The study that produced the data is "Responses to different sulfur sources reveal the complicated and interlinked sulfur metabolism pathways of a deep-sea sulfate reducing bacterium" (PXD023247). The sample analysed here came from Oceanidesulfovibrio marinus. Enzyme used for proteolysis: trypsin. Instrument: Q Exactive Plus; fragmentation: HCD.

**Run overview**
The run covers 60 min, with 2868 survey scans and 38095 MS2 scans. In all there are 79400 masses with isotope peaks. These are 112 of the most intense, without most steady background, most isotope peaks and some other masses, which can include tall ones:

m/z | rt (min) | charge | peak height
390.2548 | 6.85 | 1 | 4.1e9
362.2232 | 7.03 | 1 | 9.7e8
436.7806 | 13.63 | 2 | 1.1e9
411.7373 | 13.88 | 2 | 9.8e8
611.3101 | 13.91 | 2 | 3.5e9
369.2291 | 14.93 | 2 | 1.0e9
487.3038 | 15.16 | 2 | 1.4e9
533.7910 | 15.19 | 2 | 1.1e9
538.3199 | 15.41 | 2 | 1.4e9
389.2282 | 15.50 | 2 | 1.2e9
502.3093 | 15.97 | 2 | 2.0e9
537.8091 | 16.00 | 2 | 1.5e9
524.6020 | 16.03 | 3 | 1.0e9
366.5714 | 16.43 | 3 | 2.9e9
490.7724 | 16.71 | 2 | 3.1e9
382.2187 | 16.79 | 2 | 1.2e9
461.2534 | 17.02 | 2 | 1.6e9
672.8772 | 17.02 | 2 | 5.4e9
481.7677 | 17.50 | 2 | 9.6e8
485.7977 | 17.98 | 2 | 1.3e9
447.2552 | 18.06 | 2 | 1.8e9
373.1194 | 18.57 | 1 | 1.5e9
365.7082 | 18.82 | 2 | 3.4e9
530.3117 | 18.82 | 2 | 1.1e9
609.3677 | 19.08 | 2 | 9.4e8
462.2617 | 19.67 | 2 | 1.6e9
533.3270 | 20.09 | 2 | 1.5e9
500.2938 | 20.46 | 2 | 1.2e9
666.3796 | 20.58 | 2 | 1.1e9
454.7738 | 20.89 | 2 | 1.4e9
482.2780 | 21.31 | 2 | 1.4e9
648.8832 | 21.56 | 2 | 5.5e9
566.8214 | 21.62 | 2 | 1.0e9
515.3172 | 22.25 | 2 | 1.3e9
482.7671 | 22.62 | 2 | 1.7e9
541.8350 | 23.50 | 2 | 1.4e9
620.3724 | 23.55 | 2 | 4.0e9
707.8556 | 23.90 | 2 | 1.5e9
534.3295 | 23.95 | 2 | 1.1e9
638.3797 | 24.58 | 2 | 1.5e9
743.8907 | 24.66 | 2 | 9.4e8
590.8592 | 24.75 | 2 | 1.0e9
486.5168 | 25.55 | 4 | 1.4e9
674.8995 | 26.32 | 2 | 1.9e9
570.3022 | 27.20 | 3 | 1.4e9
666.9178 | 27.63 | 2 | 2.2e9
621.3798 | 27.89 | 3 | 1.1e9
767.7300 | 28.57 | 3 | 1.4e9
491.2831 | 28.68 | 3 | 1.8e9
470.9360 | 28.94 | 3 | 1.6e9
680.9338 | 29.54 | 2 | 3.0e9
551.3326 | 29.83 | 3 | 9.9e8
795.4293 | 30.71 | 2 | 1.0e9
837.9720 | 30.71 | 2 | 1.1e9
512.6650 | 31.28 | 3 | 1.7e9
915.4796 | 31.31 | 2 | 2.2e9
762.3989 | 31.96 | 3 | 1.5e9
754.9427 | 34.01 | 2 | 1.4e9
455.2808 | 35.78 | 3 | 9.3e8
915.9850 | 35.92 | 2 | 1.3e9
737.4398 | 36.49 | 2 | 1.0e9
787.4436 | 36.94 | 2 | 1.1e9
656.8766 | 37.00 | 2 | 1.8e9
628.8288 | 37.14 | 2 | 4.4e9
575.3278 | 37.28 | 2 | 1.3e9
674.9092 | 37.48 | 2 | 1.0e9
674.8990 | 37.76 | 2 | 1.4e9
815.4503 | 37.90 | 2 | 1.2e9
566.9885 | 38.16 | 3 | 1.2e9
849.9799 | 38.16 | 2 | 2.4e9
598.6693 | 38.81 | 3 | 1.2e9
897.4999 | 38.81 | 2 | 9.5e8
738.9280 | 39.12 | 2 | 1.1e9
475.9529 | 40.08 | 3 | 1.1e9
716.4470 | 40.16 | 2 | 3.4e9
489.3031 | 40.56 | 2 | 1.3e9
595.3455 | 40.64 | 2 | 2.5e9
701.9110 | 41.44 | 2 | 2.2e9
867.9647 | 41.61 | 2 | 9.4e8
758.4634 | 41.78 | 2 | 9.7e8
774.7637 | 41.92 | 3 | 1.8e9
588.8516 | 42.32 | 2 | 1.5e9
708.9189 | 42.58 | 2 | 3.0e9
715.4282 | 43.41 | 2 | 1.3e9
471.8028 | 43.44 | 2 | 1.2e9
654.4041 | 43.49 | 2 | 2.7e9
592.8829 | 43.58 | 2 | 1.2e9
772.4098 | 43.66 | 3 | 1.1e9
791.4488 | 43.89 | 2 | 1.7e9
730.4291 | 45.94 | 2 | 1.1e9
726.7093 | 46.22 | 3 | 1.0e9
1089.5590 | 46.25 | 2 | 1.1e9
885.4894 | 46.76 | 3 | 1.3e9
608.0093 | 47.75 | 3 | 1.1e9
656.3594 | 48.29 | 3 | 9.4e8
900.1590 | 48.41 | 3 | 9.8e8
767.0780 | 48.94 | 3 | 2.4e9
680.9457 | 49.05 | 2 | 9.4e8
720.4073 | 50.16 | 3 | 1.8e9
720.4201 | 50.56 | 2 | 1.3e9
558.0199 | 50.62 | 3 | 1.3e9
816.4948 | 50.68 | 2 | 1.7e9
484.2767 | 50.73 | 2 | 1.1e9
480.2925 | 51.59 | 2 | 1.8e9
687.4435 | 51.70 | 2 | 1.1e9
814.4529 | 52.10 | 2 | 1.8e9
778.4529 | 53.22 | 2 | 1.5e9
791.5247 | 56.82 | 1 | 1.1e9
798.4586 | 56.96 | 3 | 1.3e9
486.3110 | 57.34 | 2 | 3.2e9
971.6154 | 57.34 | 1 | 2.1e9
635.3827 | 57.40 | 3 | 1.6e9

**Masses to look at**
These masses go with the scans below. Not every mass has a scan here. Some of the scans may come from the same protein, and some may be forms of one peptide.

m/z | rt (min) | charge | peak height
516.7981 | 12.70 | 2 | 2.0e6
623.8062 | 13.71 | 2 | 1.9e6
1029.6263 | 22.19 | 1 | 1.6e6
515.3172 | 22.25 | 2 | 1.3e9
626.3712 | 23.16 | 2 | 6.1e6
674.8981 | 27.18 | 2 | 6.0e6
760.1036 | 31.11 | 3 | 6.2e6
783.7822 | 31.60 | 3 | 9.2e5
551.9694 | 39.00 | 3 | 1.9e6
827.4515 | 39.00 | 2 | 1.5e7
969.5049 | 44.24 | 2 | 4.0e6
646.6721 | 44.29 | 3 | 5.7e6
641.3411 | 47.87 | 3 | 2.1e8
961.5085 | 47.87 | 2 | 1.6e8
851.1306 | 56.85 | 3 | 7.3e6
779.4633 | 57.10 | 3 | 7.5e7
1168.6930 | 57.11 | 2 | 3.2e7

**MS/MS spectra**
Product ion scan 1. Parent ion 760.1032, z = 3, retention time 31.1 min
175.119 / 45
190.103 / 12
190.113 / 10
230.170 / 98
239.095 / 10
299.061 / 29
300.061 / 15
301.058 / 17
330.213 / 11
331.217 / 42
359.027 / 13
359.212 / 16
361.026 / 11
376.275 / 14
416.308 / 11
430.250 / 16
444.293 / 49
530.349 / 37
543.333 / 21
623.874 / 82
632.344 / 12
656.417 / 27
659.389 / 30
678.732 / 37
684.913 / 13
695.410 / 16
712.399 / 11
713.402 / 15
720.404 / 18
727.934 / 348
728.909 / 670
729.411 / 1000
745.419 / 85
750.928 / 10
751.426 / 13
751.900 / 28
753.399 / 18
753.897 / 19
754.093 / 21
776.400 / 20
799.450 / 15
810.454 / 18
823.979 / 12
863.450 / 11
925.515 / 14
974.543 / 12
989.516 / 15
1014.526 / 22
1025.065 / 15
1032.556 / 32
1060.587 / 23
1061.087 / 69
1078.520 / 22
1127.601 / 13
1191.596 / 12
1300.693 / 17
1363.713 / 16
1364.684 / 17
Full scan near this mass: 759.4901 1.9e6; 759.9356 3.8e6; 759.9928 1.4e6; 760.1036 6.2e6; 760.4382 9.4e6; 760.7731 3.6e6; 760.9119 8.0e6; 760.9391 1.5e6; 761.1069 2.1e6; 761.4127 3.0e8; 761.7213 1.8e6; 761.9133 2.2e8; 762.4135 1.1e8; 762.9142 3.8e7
Sequence: [+229.1629]-TTAEGSIK[+229.1629]PFEGK[+229.1629]PE [80%] or something else [20%]
Peaks accounted for:
- 659.39: y4
- 1032.56: y7
- 695.41: y8^2
- 823.98: y11^2
- 974.54: y14^2
- 331.22: b1
- 632.34: b4
- 776.40: b6
- 623.87: b8^2
- 810.45: b11^2
- 754.09: precursor-H2O^3
- 230.17: whole tag

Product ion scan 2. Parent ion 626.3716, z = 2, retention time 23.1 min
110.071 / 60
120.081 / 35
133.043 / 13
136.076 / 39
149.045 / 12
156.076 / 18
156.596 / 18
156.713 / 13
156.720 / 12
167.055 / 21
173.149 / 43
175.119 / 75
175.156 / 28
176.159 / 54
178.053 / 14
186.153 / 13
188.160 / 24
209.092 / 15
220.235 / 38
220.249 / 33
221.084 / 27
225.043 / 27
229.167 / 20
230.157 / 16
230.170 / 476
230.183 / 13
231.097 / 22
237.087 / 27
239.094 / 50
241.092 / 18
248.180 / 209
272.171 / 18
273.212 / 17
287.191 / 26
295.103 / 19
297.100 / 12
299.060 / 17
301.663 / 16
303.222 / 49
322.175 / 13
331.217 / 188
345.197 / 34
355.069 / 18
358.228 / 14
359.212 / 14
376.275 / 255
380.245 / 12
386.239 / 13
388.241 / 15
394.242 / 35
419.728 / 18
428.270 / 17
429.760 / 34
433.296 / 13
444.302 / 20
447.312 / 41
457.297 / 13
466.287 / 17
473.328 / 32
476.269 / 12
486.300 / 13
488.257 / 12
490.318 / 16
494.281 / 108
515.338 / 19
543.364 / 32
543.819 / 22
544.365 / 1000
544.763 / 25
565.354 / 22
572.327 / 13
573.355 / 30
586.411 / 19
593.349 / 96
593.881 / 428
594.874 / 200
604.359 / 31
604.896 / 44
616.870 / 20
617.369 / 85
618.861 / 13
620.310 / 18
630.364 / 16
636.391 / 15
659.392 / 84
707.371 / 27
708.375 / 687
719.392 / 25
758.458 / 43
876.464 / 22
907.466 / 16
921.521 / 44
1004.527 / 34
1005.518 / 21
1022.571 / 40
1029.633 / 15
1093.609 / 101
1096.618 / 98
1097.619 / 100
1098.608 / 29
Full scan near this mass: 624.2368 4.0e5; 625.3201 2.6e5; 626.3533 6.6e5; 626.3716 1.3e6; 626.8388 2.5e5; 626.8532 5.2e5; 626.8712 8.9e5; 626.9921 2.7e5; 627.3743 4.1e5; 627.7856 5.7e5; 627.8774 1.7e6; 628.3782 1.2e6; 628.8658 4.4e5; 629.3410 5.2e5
Sequence: [+229.1629]-TYVDPAK[+229.1629] [99%]
Peaks accounted for:
- 376.28: y1
- 447.31: y2
- 544.37: y3
- 659.39: y4
- 758.46: y5
- 921.52: y6
- 331.22: b1
- 494.28: b2
- 593.35: b3
- 708.38: b4
- 876.46: b6
- 476.27: b2-H2O
- 303.22: a1
- 466.29: a2
- 565.35: a3
- 617.37: precursor-H2O^2
- 136.08: Imm-Y
- 230.17: whole tag

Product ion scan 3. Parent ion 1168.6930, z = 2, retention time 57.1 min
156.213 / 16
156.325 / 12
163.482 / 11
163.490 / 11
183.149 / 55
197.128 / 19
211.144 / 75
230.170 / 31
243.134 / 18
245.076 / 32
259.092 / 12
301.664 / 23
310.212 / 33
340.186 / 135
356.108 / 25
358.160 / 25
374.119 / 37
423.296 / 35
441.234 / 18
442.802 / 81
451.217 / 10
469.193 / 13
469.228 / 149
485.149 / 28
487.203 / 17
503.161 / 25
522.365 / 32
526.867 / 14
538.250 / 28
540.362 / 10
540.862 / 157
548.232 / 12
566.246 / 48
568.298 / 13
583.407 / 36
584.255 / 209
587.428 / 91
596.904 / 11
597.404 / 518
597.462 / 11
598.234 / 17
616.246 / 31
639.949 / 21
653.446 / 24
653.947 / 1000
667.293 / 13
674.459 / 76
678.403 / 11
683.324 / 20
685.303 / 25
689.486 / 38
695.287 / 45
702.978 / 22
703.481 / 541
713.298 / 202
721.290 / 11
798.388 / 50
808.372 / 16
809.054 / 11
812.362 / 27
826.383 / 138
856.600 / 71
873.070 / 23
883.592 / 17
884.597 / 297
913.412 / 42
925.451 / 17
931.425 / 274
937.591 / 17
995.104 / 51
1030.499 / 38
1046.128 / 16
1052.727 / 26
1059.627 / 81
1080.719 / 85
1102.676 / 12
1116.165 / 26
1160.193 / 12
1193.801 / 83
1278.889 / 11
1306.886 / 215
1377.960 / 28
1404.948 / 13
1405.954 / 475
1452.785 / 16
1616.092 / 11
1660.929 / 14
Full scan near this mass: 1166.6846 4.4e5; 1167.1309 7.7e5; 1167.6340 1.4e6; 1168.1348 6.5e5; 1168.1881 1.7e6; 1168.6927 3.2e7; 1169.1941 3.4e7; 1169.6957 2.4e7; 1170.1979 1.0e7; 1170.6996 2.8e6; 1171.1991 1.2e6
Sequence: [+229.1629]-K[+229.1629]SPIPVLLVPLEEDELS [99%]
Peaks accounted for:
- 721.29: y6
- 931.43: y8
- 1030.50: y9
- 1452.79: y13
- 587.43: b1
- 674.46: b2
- 884.60: b4
- 1080.72: b6
- 1193.80: b7
- 1306.89: b8
- 653.95: b8^2
- 1405.95: b9
- 703.48: b9^2
- 1616.09: b11
- 873.07: b12^2
- 937.59: b13^2
- 995.10: b14^2
- 1059.63: b15^2
- 1116.17: b16^2
- 913.41: y8-H2O
- 856.60: a4
- 1052.73: a6
- 1278.89: a8
- 1377.96: a9
- 183.15: internal-PI-CO
- 197.13: internal-PV
- 211.14: internal-PI
- 243.13: internal-LE
- 245.08: internal-ED
- 259.09: internal-EE
- 310.21: internal-IPV
- 340.19: internal-PLE
- 356.11: internal-EED-H2O
- 358.16: internal-DEL
- 374.12: internal-EED
- 423.30: internal-IPVL
- 469.23: internal-PLEE
- 487.20: internal-LEED
- 503.16: internal-EEDE
- 522.37: internal-PVLLV
- 584.26: internal-PLEED
- 713.30: internal-PLEEDE
- 230.17: whole tag

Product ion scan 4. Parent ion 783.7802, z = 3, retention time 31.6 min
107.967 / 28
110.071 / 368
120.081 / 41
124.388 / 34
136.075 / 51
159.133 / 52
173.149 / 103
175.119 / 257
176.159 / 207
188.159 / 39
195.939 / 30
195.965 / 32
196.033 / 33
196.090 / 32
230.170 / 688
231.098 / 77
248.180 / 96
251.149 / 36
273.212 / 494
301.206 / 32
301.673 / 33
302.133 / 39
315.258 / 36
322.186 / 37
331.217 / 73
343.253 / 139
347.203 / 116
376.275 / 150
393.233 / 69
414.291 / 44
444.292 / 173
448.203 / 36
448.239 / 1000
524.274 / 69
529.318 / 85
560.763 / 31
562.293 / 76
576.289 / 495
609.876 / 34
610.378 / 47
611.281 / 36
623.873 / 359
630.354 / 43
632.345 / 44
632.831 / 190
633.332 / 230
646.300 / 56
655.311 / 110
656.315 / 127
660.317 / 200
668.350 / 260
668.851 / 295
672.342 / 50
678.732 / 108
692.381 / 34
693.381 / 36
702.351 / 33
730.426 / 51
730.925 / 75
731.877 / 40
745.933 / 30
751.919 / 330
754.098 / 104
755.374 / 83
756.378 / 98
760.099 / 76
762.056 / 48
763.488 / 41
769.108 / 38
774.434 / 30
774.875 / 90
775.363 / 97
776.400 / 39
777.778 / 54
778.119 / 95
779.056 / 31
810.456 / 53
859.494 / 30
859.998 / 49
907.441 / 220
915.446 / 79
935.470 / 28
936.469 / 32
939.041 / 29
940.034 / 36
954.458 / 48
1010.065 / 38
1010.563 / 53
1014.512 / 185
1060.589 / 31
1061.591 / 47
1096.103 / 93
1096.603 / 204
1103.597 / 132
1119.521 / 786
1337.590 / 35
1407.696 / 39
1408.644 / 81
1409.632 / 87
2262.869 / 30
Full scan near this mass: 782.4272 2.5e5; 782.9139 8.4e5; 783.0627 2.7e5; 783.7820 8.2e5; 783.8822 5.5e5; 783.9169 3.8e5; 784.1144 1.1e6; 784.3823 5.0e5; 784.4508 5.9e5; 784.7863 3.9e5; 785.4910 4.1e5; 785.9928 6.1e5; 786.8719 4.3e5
Sequence: [+229.1629]-TTAEGSIK[+229.1629]PFEGK[+229.1629]PEA [65%] or something else [35%]
Peaks accounted for:
- 730.43: y5
- 1103.60: y8
- 730.93: y9^2
- 859.49: y12^2
- 1010.07: y15^2
- 331.22: b1
- 632.35: b4
- 776.40: b6
- 623.87: b8^2
- 745.93: b10^2
- 810.46: b11^2
- 777.78: precursor-H2O^3
- 120.08: Imm-F
- 230.17: whole tag
- 778.12: precursor-H2O^3 M+1
- 860.00: y12^2 M+1
- 1010.56: y15^2 M+1

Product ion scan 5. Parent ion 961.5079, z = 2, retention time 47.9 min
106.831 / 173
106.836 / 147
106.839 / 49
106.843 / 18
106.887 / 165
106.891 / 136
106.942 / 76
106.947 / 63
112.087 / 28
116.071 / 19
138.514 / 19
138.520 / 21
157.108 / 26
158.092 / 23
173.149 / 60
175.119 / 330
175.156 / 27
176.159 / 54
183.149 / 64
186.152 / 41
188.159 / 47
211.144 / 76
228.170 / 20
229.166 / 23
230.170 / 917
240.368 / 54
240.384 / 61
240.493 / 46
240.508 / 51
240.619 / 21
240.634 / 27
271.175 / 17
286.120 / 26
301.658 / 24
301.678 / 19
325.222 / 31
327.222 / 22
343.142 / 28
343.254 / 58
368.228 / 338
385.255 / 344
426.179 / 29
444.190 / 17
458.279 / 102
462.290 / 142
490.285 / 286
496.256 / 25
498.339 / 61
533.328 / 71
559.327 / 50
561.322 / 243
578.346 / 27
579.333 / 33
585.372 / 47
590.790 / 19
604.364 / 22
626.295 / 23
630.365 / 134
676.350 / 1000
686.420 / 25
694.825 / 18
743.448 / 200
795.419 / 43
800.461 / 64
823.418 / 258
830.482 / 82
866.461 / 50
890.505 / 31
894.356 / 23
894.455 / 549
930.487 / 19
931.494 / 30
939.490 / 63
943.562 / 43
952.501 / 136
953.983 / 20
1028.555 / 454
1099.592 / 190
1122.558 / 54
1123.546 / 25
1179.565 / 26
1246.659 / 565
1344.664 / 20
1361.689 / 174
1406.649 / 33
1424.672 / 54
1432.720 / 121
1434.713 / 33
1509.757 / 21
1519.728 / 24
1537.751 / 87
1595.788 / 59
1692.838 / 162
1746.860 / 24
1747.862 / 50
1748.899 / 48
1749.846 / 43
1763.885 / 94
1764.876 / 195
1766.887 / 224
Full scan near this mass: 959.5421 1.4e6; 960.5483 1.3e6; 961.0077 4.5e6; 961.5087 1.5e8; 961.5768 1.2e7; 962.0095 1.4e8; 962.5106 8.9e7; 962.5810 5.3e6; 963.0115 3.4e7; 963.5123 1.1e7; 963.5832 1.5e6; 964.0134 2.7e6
Sequence: [+229.1629]-PYADFAPMGGTSIPLR [99%]
Peaks accounted for:
- 175.12: y1
- 385.26: y3
- 498.34: y4
- 585.37: y5
- 686.42: y6
- 800.46: y8
- 931.49: y9
- 1028.56: y10
- 1099.59: y11
- 1246.66: y12
- 1361.69: y13
- 1432.72: y14
- 1595.79: y15
- 327.22: b1
- 490.29: b2
- 561.32: b3
- 676.35: b4
- 823.42: b5
- 894.46: b6
- 1179.57: b9
- 1424.67: b12
- 1537.75: b13
- 157.11: y1-H2O
- 158.09: y1-NH3
- 271.18: y2-NH3
- 368.23: y3-NH3
- 1344.66: y13-NH3
- 1406.65: b12-H2O
- 462.29: a2
- 533.33: a3
- 795.42: a5
- 866.46: a6
- 1509.76: a13
- 952.50: precursor-H2O^2
- 183.15: internal-IP-CO
- 211.14: internal-IP
- 286.12: internal-PMG
- 343.14: internal-PMGG
- 444.19: internal-PMGGT
- 112.09: Imm-R-NH3
- 230.17: whole tag

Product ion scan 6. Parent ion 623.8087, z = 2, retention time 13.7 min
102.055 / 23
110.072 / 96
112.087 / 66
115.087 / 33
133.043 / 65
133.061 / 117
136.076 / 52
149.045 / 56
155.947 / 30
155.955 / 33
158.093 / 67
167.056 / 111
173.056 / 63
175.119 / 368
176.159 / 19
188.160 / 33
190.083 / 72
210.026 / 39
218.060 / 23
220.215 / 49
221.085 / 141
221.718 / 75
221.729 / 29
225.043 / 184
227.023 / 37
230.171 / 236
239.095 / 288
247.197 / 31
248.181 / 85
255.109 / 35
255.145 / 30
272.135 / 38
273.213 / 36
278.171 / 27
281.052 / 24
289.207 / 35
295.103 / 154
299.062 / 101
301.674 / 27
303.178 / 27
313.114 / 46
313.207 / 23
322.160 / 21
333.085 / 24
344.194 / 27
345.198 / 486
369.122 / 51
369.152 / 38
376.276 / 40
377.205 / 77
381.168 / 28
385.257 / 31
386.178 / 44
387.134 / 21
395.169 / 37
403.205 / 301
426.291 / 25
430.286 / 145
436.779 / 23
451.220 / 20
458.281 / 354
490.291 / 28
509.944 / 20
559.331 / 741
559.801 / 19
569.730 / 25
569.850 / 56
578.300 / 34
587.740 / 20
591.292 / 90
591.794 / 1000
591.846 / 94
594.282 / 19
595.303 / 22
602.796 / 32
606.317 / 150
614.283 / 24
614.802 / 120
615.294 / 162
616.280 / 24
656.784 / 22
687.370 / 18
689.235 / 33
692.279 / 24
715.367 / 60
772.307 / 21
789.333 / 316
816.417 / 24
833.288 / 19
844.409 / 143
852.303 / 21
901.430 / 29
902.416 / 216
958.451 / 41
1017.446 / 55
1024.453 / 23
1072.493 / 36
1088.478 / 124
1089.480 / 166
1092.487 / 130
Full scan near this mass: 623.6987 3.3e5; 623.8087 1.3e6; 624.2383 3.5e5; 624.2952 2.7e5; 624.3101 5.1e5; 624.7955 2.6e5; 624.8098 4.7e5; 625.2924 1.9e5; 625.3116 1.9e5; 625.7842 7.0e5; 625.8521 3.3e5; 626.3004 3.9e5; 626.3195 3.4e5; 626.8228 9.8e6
Sequence: [+229.1629]-DIPC[+57.0215]EGGNR [99%]
Peaks accounted for:
- 175.12: y1
- 403.21: y4
- 692.28: y6
- 789.33: y7
- 395.17: y7^2
- 902.42: y8
- 345.20: b1
- 458.28: b2
- 715.37: b4
- 844.41: b5
- 901.43: b6
- 958.45: b7
- 1072.49: b8
- 158.09: y1-NH3
- 272.14: y2-NH3
- 386.18: y4-NH3
- 772.31: y7-NH3
- 430.29: a2
- 687.37: a4
- 816.42: a5
- 614.80: precursor-H2O^2
- 615.29: precursor-NH3^2
- 369.12: internal-PC[+57.0215]E-H2O
- 387.13: internal-PC[+57.0215]E
- 102.06: Imm-E
- 112.09: Imm-R-NH3
- 133.04: Imm-C(cam)
- 230.17: whole tag

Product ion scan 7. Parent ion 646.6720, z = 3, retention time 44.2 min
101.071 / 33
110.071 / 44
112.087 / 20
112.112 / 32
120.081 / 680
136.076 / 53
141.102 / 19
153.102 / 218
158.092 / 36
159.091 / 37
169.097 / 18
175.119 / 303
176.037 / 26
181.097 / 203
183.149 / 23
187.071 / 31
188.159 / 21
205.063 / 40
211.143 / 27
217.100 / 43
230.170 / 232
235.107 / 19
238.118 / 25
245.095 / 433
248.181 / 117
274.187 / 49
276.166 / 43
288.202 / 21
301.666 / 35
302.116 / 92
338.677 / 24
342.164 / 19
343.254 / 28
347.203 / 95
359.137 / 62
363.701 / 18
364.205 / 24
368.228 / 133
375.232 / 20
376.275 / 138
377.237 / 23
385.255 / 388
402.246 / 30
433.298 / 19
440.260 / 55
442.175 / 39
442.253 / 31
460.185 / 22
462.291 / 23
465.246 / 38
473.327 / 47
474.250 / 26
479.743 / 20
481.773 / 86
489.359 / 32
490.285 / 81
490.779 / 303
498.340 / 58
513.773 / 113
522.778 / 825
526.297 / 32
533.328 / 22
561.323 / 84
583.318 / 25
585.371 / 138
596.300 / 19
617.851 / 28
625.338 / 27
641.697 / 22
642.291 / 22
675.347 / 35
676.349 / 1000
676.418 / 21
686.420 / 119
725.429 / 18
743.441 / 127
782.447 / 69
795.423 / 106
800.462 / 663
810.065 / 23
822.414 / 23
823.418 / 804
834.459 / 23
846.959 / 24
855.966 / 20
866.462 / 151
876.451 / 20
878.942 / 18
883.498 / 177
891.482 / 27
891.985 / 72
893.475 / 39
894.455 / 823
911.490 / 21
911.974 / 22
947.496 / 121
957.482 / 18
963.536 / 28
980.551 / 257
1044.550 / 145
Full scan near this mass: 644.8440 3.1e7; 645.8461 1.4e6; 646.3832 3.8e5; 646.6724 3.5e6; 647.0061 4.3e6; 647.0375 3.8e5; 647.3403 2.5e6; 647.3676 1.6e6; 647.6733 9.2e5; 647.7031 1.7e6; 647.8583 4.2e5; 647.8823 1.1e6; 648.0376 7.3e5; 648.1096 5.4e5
Relative to scan 5, the neutral mass is about 15.99 Da heavier. The peaks in common include scan 5's b5, b6, y1, y3, y4, y5, y6 and y8. Shifted by that mass: scan 5's y9 to 947.50, y10 to 1044.55.
Sequence: [+229.1629]-PYADFAPM[+15.9949]GGTSIPLR [99%]
Peaks accounted for:
- 175.12: y1
- 288.20: y2
- 385.26: y3
- 498.34: y4
- 585.37: y5
- 686.42: y6
- 743.44: y7
- 800.46: y8
- 947.50: y9
- 474.25: y9^2
- 1044.55: y10
- 522.78: y10^2
- 490.29: b2
- 561.32: b3
- 676.35: b4
- 823.42: b5
- 894.46: b6
- 158.09: y1-NH3
- 368.23: y3-NH3
- 725.43: y7-H2O
- 782.45: y8-H2O
- 883.50: y9-CH4SO
- 442.25: y9-CH4SO^2
- 465.25: y9-H2O^2
- 980.55: y10-CH4SO
- 490.78: y10-CH4SO^2
- 513.77: y10-H2O^2
- 876.45: b6-H2O
- 462.29: a2
- 533.33: a3
- 795.42: a5
- 866.46: a6
- 625.34: precursor-CH4SO^3
- 141.10: internal-AP-CO
- 169.10: internal-AP
- 183.15: internal-IP-CO
- 187.07: internal-AD
- 205.06: internal-M[+15.9949]G
- 211.14: internal-IP
- 217.10: internal-PM[+15.9949]-CO
- 235.11: internal-YA
- 245.10: internal-PM[+15.9949]
- 302.12: internal-PM[+15.9949]G
- 359.14: internal-PM[+15.9949]GG
- 460.19: internal-PM[+15.9949]GGT
- 112.09: Imm-R-NH3
- 120.08: Imm-F
- 136.08: Imm-Y
- 230.17: whole tag

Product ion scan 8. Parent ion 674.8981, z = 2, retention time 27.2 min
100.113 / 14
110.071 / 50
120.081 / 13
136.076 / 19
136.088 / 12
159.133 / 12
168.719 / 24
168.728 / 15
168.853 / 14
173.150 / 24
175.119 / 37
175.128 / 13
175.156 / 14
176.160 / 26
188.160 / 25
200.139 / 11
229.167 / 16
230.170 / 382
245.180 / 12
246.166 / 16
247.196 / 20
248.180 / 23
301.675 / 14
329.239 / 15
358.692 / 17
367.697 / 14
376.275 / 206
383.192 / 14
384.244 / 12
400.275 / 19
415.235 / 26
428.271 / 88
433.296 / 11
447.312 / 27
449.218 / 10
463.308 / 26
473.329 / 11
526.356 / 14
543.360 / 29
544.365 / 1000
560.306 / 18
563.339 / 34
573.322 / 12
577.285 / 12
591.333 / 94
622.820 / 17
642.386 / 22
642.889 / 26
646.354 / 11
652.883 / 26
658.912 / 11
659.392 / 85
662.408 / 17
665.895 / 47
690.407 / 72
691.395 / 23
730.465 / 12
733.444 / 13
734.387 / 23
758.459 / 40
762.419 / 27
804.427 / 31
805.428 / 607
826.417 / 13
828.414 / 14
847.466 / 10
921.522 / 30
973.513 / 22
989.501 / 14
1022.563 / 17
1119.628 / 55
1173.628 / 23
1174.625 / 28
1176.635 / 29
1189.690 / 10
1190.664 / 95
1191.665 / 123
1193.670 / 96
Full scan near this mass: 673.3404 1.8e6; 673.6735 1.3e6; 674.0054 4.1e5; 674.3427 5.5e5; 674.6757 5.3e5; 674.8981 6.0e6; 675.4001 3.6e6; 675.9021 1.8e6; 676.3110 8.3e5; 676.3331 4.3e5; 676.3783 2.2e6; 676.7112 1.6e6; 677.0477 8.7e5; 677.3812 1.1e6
Compared with scan 2, the neutral mass is about 97.05 Da heavier. Shared peaks include that scan's y1, y2, y3, y4, y5 and y6. Shifted by that mass: that scan's b1 to 428.27 (b2 here), b2 to 591.33 (b3 here), b3 to 690.41 (b4 here), b4 to 805.43 (b5 here), b6 to 973.51 (b7 here).
Sequence: [+229.1629]-PTYVDPAK[+229.1629] [99%]
Peaks accounted for:
- 376.28: y1
- 447.31: y2
- 544.37: y3
- 659.39: y4
- 758.46: y5
- 921.52: y6
- 1022.56: y7
- 428.27: b2
- 591.33: b3
- 690.41: b4
- 805.43: b5
- 973.51: b7
- 526.36: y3-H2O
- 573.32: b3-H2O
- 400.28: a2
- 563.34: a3
- 662.41: a4
- 665.90: precursor-H2O^2
- 383.19: internal-VDPA
- 136.08: Imm-Y
- 230.17: whole tag

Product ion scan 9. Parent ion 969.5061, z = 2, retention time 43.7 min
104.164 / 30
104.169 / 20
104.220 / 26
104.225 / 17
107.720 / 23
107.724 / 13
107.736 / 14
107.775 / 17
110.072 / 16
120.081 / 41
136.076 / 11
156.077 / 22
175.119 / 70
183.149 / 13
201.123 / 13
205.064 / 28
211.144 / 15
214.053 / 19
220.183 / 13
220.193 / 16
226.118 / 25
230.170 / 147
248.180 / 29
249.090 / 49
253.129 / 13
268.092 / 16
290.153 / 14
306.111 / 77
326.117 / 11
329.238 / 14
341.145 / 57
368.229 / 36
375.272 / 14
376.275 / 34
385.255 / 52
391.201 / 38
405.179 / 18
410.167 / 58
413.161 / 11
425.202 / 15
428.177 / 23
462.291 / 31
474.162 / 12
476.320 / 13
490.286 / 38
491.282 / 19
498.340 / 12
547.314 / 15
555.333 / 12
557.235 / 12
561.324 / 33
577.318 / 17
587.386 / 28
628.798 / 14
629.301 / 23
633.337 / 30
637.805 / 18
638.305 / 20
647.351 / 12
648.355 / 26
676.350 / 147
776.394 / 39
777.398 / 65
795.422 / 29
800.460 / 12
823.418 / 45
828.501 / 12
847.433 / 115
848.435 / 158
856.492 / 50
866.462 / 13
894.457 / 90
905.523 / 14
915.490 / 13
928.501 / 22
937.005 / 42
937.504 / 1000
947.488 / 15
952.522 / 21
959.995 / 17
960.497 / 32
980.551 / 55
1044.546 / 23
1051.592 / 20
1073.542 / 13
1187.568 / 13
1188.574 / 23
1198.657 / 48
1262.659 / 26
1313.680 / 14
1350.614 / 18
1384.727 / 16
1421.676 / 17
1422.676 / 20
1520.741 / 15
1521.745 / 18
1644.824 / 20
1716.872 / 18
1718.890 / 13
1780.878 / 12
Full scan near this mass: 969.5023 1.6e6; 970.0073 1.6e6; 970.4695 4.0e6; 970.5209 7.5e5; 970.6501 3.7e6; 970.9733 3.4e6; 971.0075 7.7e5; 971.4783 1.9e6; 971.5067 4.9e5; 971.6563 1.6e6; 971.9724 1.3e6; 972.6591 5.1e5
Same neutral mass as scan 7, in a different charge state. The peaks in common include that scan's b5, b6, y1, y3, y4, y8, y9 and y10.
Sequence: [+229.1629]-PYADFAPM[+15.9949]GGTSIPLR [99%]
Peaks accounted for:
- 175.12: y1
- 385.26: y3
- 498.34: y4
- 800.46: y8
- 947.49: y9
- 1044.55: y10
- 1262.66: y12
- 490.29: b2
- 561.32: b3
- 676.35: b4
- 823.42: b5
- 894.46: b6
- 368.23: y3-NH3
- 980.55: y10-CH4SO
- 1051.59: y11-CH4SO
- 1198.66: y12-CH4SO
- 1313.68: y13-CH4SO
- 1384.73: y14-CH4SO
- 462.29: a2
- 648.36: a4
- 795.42: a5
- 866.46: a6
- 937.50: precursor-CH4SO^2
- 960.50: precursor-H2O^2
- 120.08: Imm-F
- 136.08: Imm-Y
- 230.17: whole tag

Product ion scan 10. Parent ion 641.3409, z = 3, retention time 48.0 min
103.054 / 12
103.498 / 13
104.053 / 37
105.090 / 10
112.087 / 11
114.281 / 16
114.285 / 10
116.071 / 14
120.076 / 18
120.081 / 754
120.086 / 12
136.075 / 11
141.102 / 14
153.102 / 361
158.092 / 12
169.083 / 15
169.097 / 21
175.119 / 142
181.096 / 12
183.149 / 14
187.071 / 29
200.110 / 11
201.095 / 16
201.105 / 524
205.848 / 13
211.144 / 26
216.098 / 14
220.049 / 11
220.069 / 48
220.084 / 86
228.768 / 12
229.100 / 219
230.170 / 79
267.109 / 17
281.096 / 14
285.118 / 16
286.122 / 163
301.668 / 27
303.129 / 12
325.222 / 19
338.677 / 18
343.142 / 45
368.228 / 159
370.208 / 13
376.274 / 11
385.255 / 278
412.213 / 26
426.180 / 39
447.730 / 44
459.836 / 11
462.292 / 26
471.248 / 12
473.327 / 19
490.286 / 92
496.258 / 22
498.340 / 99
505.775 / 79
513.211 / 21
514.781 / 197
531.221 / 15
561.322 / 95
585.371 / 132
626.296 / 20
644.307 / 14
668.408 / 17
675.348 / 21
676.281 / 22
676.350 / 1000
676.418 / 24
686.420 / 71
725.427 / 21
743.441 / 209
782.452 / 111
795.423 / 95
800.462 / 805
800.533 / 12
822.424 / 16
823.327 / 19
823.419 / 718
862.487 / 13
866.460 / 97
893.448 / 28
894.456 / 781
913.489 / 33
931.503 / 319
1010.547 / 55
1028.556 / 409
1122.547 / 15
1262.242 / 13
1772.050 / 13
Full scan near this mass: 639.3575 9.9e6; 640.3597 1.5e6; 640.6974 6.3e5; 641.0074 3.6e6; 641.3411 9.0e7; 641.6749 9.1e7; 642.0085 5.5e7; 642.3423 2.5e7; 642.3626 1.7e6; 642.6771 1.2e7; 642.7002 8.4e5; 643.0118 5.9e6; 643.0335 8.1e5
Same neutral mass as scan 5, at another charge and at about the same time. The peaks in common include scan 5's y1, y3, y4, y5, y6, y8, y9 and y10.
Sequence: [+229.1629]-PYADFAPMGGTSIPLR [99%]
Peaks accounted for:
- 175.12: y1
- 385.26: y3
- 498.34: y4
- 585.37: y5
- 686.42: y6
- 743.44: y7
- 800.46: y8
- 931.50: y9
- 1028.56: y10
- 514.78: y10^2
- 490.29: b2
- 561.32: b3
- 676.35: b4
- 823.42: b5
- 894.46: b6
- 1122.55: b8
- 158.09: y1-NH3
- 368.23: y3-NH3
- 668.41: y6-H2O
- 725.43: y7-H2O
- 782.45: y8-H2O
- 913.49: y9-H2O
- 1010.55: y10-H2O
- 505.78: y10-H2O^2
- 462.29: a2
- 795.42: a5
- 866.46: a6
- 141.10: internal-AP-CO
- 169.10: internal-AP
- 183.15: internal-IP-CO
- 187.07: internal-AD
- 201.11: internal-PM-CO
- 211.14: internal-IP
- 216.10: internal-GGT
- 229.10: internal-PM
- 286.12: internal-PMG
- 303.13: internal-GGTS
- 343.14: internal-PMGG
- 531.22: internal-PMGGTS
- 104.05: Imm-M
- 112.09: Imm-R-NH3
- 120.08: Imm-F
- 136.08: Imm-Y
- 230.17: whole tag

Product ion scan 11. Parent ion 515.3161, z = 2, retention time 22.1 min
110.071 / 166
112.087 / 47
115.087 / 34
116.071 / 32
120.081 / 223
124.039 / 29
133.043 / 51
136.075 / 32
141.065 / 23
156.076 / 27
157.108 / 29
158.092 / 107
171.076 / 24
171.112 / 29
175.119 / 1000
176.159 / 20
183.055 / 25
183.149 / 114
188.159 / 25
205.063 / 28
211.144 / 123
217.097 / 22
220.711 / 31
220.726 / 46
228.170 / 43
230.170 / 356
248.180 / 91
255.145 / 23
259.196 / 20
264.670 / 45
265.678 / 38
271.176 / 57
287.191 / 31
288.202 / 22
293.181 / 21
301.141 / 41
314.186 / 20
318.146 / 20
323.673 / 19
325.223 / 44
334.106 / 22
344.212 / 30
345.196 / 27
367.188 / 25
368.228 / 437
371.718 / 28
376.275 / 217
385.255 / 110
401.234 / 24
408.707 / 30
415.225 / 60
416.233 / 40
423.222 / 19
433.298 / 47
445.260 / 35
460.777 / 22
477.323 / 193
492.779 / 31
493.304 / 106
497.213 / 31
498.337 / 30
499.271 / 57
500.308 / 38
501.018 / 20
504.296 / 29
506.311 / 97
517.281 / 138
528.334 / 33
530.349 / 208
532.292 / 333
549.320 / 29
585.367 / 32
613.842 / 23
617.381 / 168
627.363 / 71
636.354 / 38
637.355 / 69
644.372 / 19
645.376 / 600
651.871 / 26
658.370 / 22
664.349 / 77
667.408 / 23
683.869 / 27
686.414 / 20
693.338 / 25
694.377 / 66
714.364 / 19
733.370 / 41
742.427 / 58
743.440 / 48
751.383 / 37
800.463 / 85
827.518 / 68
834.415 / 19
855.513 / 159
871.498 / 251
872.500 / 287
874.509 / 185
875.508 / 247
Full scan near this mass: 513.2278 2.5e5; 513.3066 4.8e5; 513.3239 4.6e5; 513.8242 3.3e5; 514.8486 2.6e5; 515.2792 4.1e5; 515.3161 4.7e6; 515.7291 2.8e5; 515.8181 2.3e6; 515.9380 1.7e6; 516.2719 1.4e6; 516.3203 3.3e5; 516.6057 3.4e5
Against scan 10, the neutral mass is about 892.38 Da lighter. Shared peaks include that scan's y1, y3, y4, y5, y6 and y7.
Sequence: [+229.1629]-GGTSIPLR [99%]
Peaks accounted for:
- 175.12: y1
- 288.20: y2
- 385.26: y3
- 498.34: y4
- 585.37: y5
- 686.41: y6
- 743.44: y7
- 287.19: b1
- 344.21: b2
- 445.26: b3
- 532.29: b4
- 645.38: b5
- 742.43: b6
- 855.51: b7
- 157.11: y1-H2O
- 158.09: y1-NH3
- 271.18: y2-NH3
- 368.23: y3-NH3
- 627.36: b5-H2O
- 259.20: a1
- 504.30: a4
- 617.38: a5
- 827.52: a7
- 506.31: precursor-H2O^2
- 112.09: Imm-R-NH3
- 230.17: whole tag

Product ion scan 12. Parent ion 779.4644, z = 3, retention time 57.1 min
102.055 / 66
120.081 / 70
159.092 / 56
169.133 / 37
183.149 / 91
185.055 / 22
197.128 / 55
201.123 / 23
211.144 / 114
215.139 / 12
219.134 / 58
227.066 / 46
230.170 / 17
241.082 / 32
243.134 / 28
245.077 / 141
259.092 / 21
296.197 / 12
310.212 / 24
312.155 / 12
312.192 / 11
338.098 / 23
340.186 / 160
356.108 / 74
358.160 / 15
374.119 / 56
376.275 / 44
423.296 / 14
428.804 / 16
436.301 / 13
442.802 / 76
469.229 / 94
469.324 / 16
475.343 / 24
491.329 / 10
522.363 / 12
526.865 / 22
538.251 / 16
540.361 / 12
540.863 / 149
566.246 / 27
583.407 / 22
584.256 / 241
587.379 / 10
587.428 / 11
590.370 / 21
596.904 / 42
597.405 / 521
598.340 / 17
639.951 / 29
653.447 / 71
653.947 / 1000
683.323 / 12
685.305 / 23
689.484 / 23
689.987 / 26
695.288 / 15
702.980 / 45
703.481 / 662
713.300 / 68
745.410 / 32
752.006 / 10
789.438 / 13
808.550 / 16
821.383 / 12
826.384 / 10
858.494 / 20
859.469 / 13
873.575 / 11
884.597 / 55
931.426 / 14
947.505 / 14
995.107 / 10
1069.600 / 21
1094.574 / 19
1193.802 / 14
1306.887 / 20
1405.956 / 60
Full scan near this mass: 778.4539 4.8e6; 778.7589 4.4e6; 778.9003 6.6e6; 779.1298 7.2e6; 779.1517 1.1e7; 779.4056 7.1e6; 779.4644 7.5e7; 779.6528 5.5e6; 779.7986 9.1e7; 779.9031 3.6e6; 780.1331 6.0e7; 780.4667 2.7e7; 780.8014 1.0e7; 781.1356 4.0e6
Same neutral mass as scan 3, at another charge and at about the same time. Shared peaks include that scan's b4, b7, b8, b8^2, b9, b9^2, b14^2 and y8.
Sequence: [+229.1629]-K[+229.1629]SPIPVLLVPLEEDELS [99%]
Peaks accounted for:
- 219.13: y2
- 931.43: y8
- 587.43: b1
- 884.60: b4
- 442.80: b4^2
- 491.33: b5^2
- 540.86: b6^2
- 1193.80: b7
- 597.41: b7^2
- 1306.89: b8
- 653.95: b8^2
- 1405.96: b9
- 703.48: b9^2
- 752.01: b10^2
- 808.55: b11^2
- 995.11: b14^2
- 201.12: y2-H2O
- 169.13: internal-PV-CO
- 183.15: internal-PI-CO
- 197.13: internal-PV
- 211.14: internal-PI
- 215.14: internal-LE-CO
- 227.07: internal-ED-H2O
- 241.08: internal-EE-H2O
- 243.13: internal-LE
- 245.08: internal-ED
- 259.09: internal-EE
- 310.21: internal-IPV
- 340.19: internal-PLE
- 356.11: internal-EED-H2O
- 358.16: internal-DEL
- 374.12: internal-EED
- 423.30: internal-IPVL
- 469.23: internal-PLEE
- 522.36: internal-PVLLV
- 584.26: internal-PLEED
- 713.30: internal-PLEEDE
- 102.06: Imm-E
- 230.17: whole tag

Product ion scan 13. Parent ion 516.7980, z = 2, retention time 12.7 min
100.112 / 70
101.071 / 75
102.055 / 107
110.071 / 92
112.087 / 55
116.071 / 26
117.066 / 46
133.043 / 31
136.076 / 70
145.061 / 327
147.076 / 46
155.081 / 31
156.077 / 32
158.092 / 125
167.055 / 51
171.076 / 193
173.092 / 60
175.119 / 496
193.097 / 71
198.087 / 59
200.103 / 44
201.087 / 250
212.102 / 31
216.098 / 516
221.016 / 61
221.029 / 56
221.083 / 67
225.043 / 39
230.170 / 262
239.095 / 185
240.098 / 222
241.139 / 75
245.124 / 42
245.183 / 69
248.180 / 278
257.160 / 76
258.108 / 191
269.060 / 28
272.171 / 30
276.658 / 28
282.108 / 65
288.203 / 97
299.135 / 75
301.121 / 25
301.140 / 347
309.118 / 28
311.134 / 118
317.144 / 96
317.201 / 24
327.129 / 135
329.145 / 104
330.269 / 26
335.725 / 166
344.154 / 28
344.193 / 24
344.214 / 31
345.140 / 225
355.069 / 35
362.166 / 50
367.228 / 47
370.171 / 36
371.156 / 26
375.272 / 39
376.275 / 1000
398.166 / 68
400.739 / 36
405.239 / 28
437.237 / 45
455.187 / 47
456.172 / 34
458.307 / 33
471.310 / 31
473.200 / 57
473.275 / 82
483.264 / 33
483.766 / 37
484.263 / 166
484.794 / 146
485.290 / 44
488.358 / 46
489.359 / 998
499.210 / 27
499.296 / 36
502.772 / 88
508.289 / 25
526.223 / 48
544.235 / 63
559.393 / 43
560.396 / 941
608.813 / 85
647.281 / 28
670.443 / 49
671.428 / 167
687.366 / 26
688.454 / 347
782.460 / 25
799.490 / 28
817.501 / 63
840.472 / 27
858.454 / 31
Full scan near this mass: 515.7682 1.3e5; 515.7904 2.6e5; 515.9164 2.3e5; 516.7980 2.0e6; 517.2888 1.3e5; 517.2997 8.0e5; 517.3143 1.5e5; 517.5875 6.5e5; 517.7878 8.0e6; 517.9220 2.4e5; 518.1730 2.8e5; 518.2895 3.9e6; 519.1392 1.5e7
Sequence: SGAEQALK[+229.1629] [99%]
Peaks accounted for:
- 376.28: y1
- 489.36: y2
- 560.40: y3
- 688.45: y4
- 817.50: y5
- 145.06: b2
- 216.10: b3
- 345.14: b4
- 473.20: b5
- 544.24: b6
- 670.44: y4-H2O
- 671.43: y4-NH3
- 799.49: y5-H2O
- 400.74: y5-NH3^2
- 198.09: b3-H2O
- 327.13: b4-H2O
- 455.19: b5-H2O
- 456.17: b5-NH3
- 526.22: b6-H2O
- 117.07: a2
- 317.14: a4
- 508.29: precursor-NH3^2
- 173.09: internal-AE-CO
- 200.10: internal-QA
- 201.09: internal-AE
- 240.10: internal-EQ-H2O
- 258.11: internal-EQ
- 311.13: internal-AEQ-H2O
- 329.15: internal-AEQ
- 101.07: Imm-Q
- 102.06: Imm-E
- 230.17: whole tag

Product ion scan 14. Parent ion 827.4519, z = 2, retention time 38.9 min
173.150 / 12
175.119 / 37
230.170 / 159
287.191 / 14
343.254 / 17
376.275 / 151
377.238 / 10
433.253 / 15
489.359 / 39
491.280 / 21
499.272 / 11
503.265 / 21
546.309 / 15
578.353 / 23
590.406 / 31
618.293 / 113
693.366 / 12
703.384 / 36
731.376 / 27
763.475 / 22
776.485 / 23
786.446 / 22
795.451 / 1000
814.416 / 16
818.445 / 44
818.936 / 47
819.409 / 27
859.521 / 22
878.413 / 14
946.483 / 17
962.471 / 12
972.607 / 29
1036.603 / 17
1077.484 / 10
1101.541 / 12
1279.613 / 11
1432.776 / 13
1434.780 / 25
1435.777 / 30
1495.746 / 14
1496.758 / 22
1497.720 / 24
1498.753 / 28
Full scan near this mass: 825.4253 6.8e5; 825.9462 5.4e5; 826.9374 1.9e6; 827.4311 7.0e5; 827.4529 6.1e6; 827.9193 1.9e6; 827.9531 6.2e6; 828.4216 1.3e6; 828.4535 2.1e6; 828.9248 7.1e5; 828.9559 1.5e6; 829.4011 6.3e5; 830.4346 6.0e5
Sequence: [+229.1629]-GSEDIM[+15.9949]WTIK[+229.1629] [99%]
Peaks accounted for:
- 376.28: y1
- 489.36: y2
- 590.41: y3
- 776.49: y4
- 1036.60: y6
- 287.19: b1
- 503.27: b3
- 618.29: b4
- 731.38: b5
- 878.41: b6
- 859.52: y5-CH4SO
- 972.61: y6-CH4SO
- 814.42: b6-CH4SO
- 1101.54: b8-CH4SO
- 703.38: a5
- 795.45: precursor-CH4SO^2
- 818.45: precursor-H2O^2
- 818.94: precursor-NH3^2
- 230.17: whole tag

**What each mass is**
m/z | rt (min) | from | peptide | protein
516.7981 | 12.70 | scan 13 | SGAEQALK[+229.1629] | Universal stress protein (A0A6P1ZH92)
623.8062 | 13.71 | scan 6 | [+229.1629]-DIPC[+57.0215]EGGNR | aprB
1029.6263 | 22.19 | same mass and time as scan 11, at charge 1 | [+229.1629]-GGTSIPLR | aprB
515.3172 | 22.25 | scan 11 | [+229.1629]-GGTSIPLR | aprB
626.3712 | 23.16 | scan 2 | [+229.1629]-TYVDPAK[+229.1629] | aprB
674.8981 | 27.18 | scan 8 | [+229.1629]-PTYVDPAK[+229.1629] | aprB
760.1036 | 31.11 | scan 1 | [+229.1629]-TTAEGSIK[+229.1629]PFEGK[+229.1629]PE (uncertain) | aprB, if the peptide is right
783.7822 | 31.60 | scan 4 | [+229.1629]-TTAEGSIK[+229.1629]PFEGK[+229.1629]PEA (uncertain) | aprB, if the peptide is right
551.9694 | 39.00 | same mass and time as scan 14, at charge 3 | [+229.1629]-GSEDIM[+15.9949]WTIK[+229.1629] | aprB
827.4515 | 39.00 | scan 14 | [+229.1629]-GSEDIM[+15.9949]WTIK[+229.1629] | aprB
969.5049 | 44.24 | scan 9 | [+229.1629]-PYADFAPM[+15.9949]GGTSIPLR | aprB
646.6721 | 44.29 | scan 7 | [+229.1629]-PYADFAPM[+15.9949]GGTSIPLR | aprB
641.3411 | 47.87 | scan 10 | [+229.1629]-PYADFAPMGGTSIPLR | aprB
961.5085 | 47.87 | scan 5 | [+229.1629]-PYADFAPMGGTSIPLR | aprB
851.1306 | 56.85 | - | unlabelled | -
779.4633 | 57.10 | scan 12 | [+229.1629]-K[+229.1629]SPIPVLLVPLEEDELS | Universal stress protein (A0A6P1ZH92)
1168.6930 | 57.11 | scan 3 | [+229.1629]-K[+229.1629]SPIPVLLVPLEEDELS | Universal stress protein (A0A6P1ZH92)

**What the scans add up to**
- Scans 2, 5, 6, 7, 8, 9, 10, 11 and 14: 6 peptides of Adenylyl-sulfate reductase subunit beta (aprB, A0A6P1ZM66). These scans cover residues 2-9, 66-91 and 159-167 of its 167 residues. Scans 1 and 4 may belong here too.
- Scans 3, 12 and 13: 2 peptides of Universal stress protein (DQK91_10400, A0A6P1ZH92). These scans cover residues 79-86 and 154-170 of its 170 residues.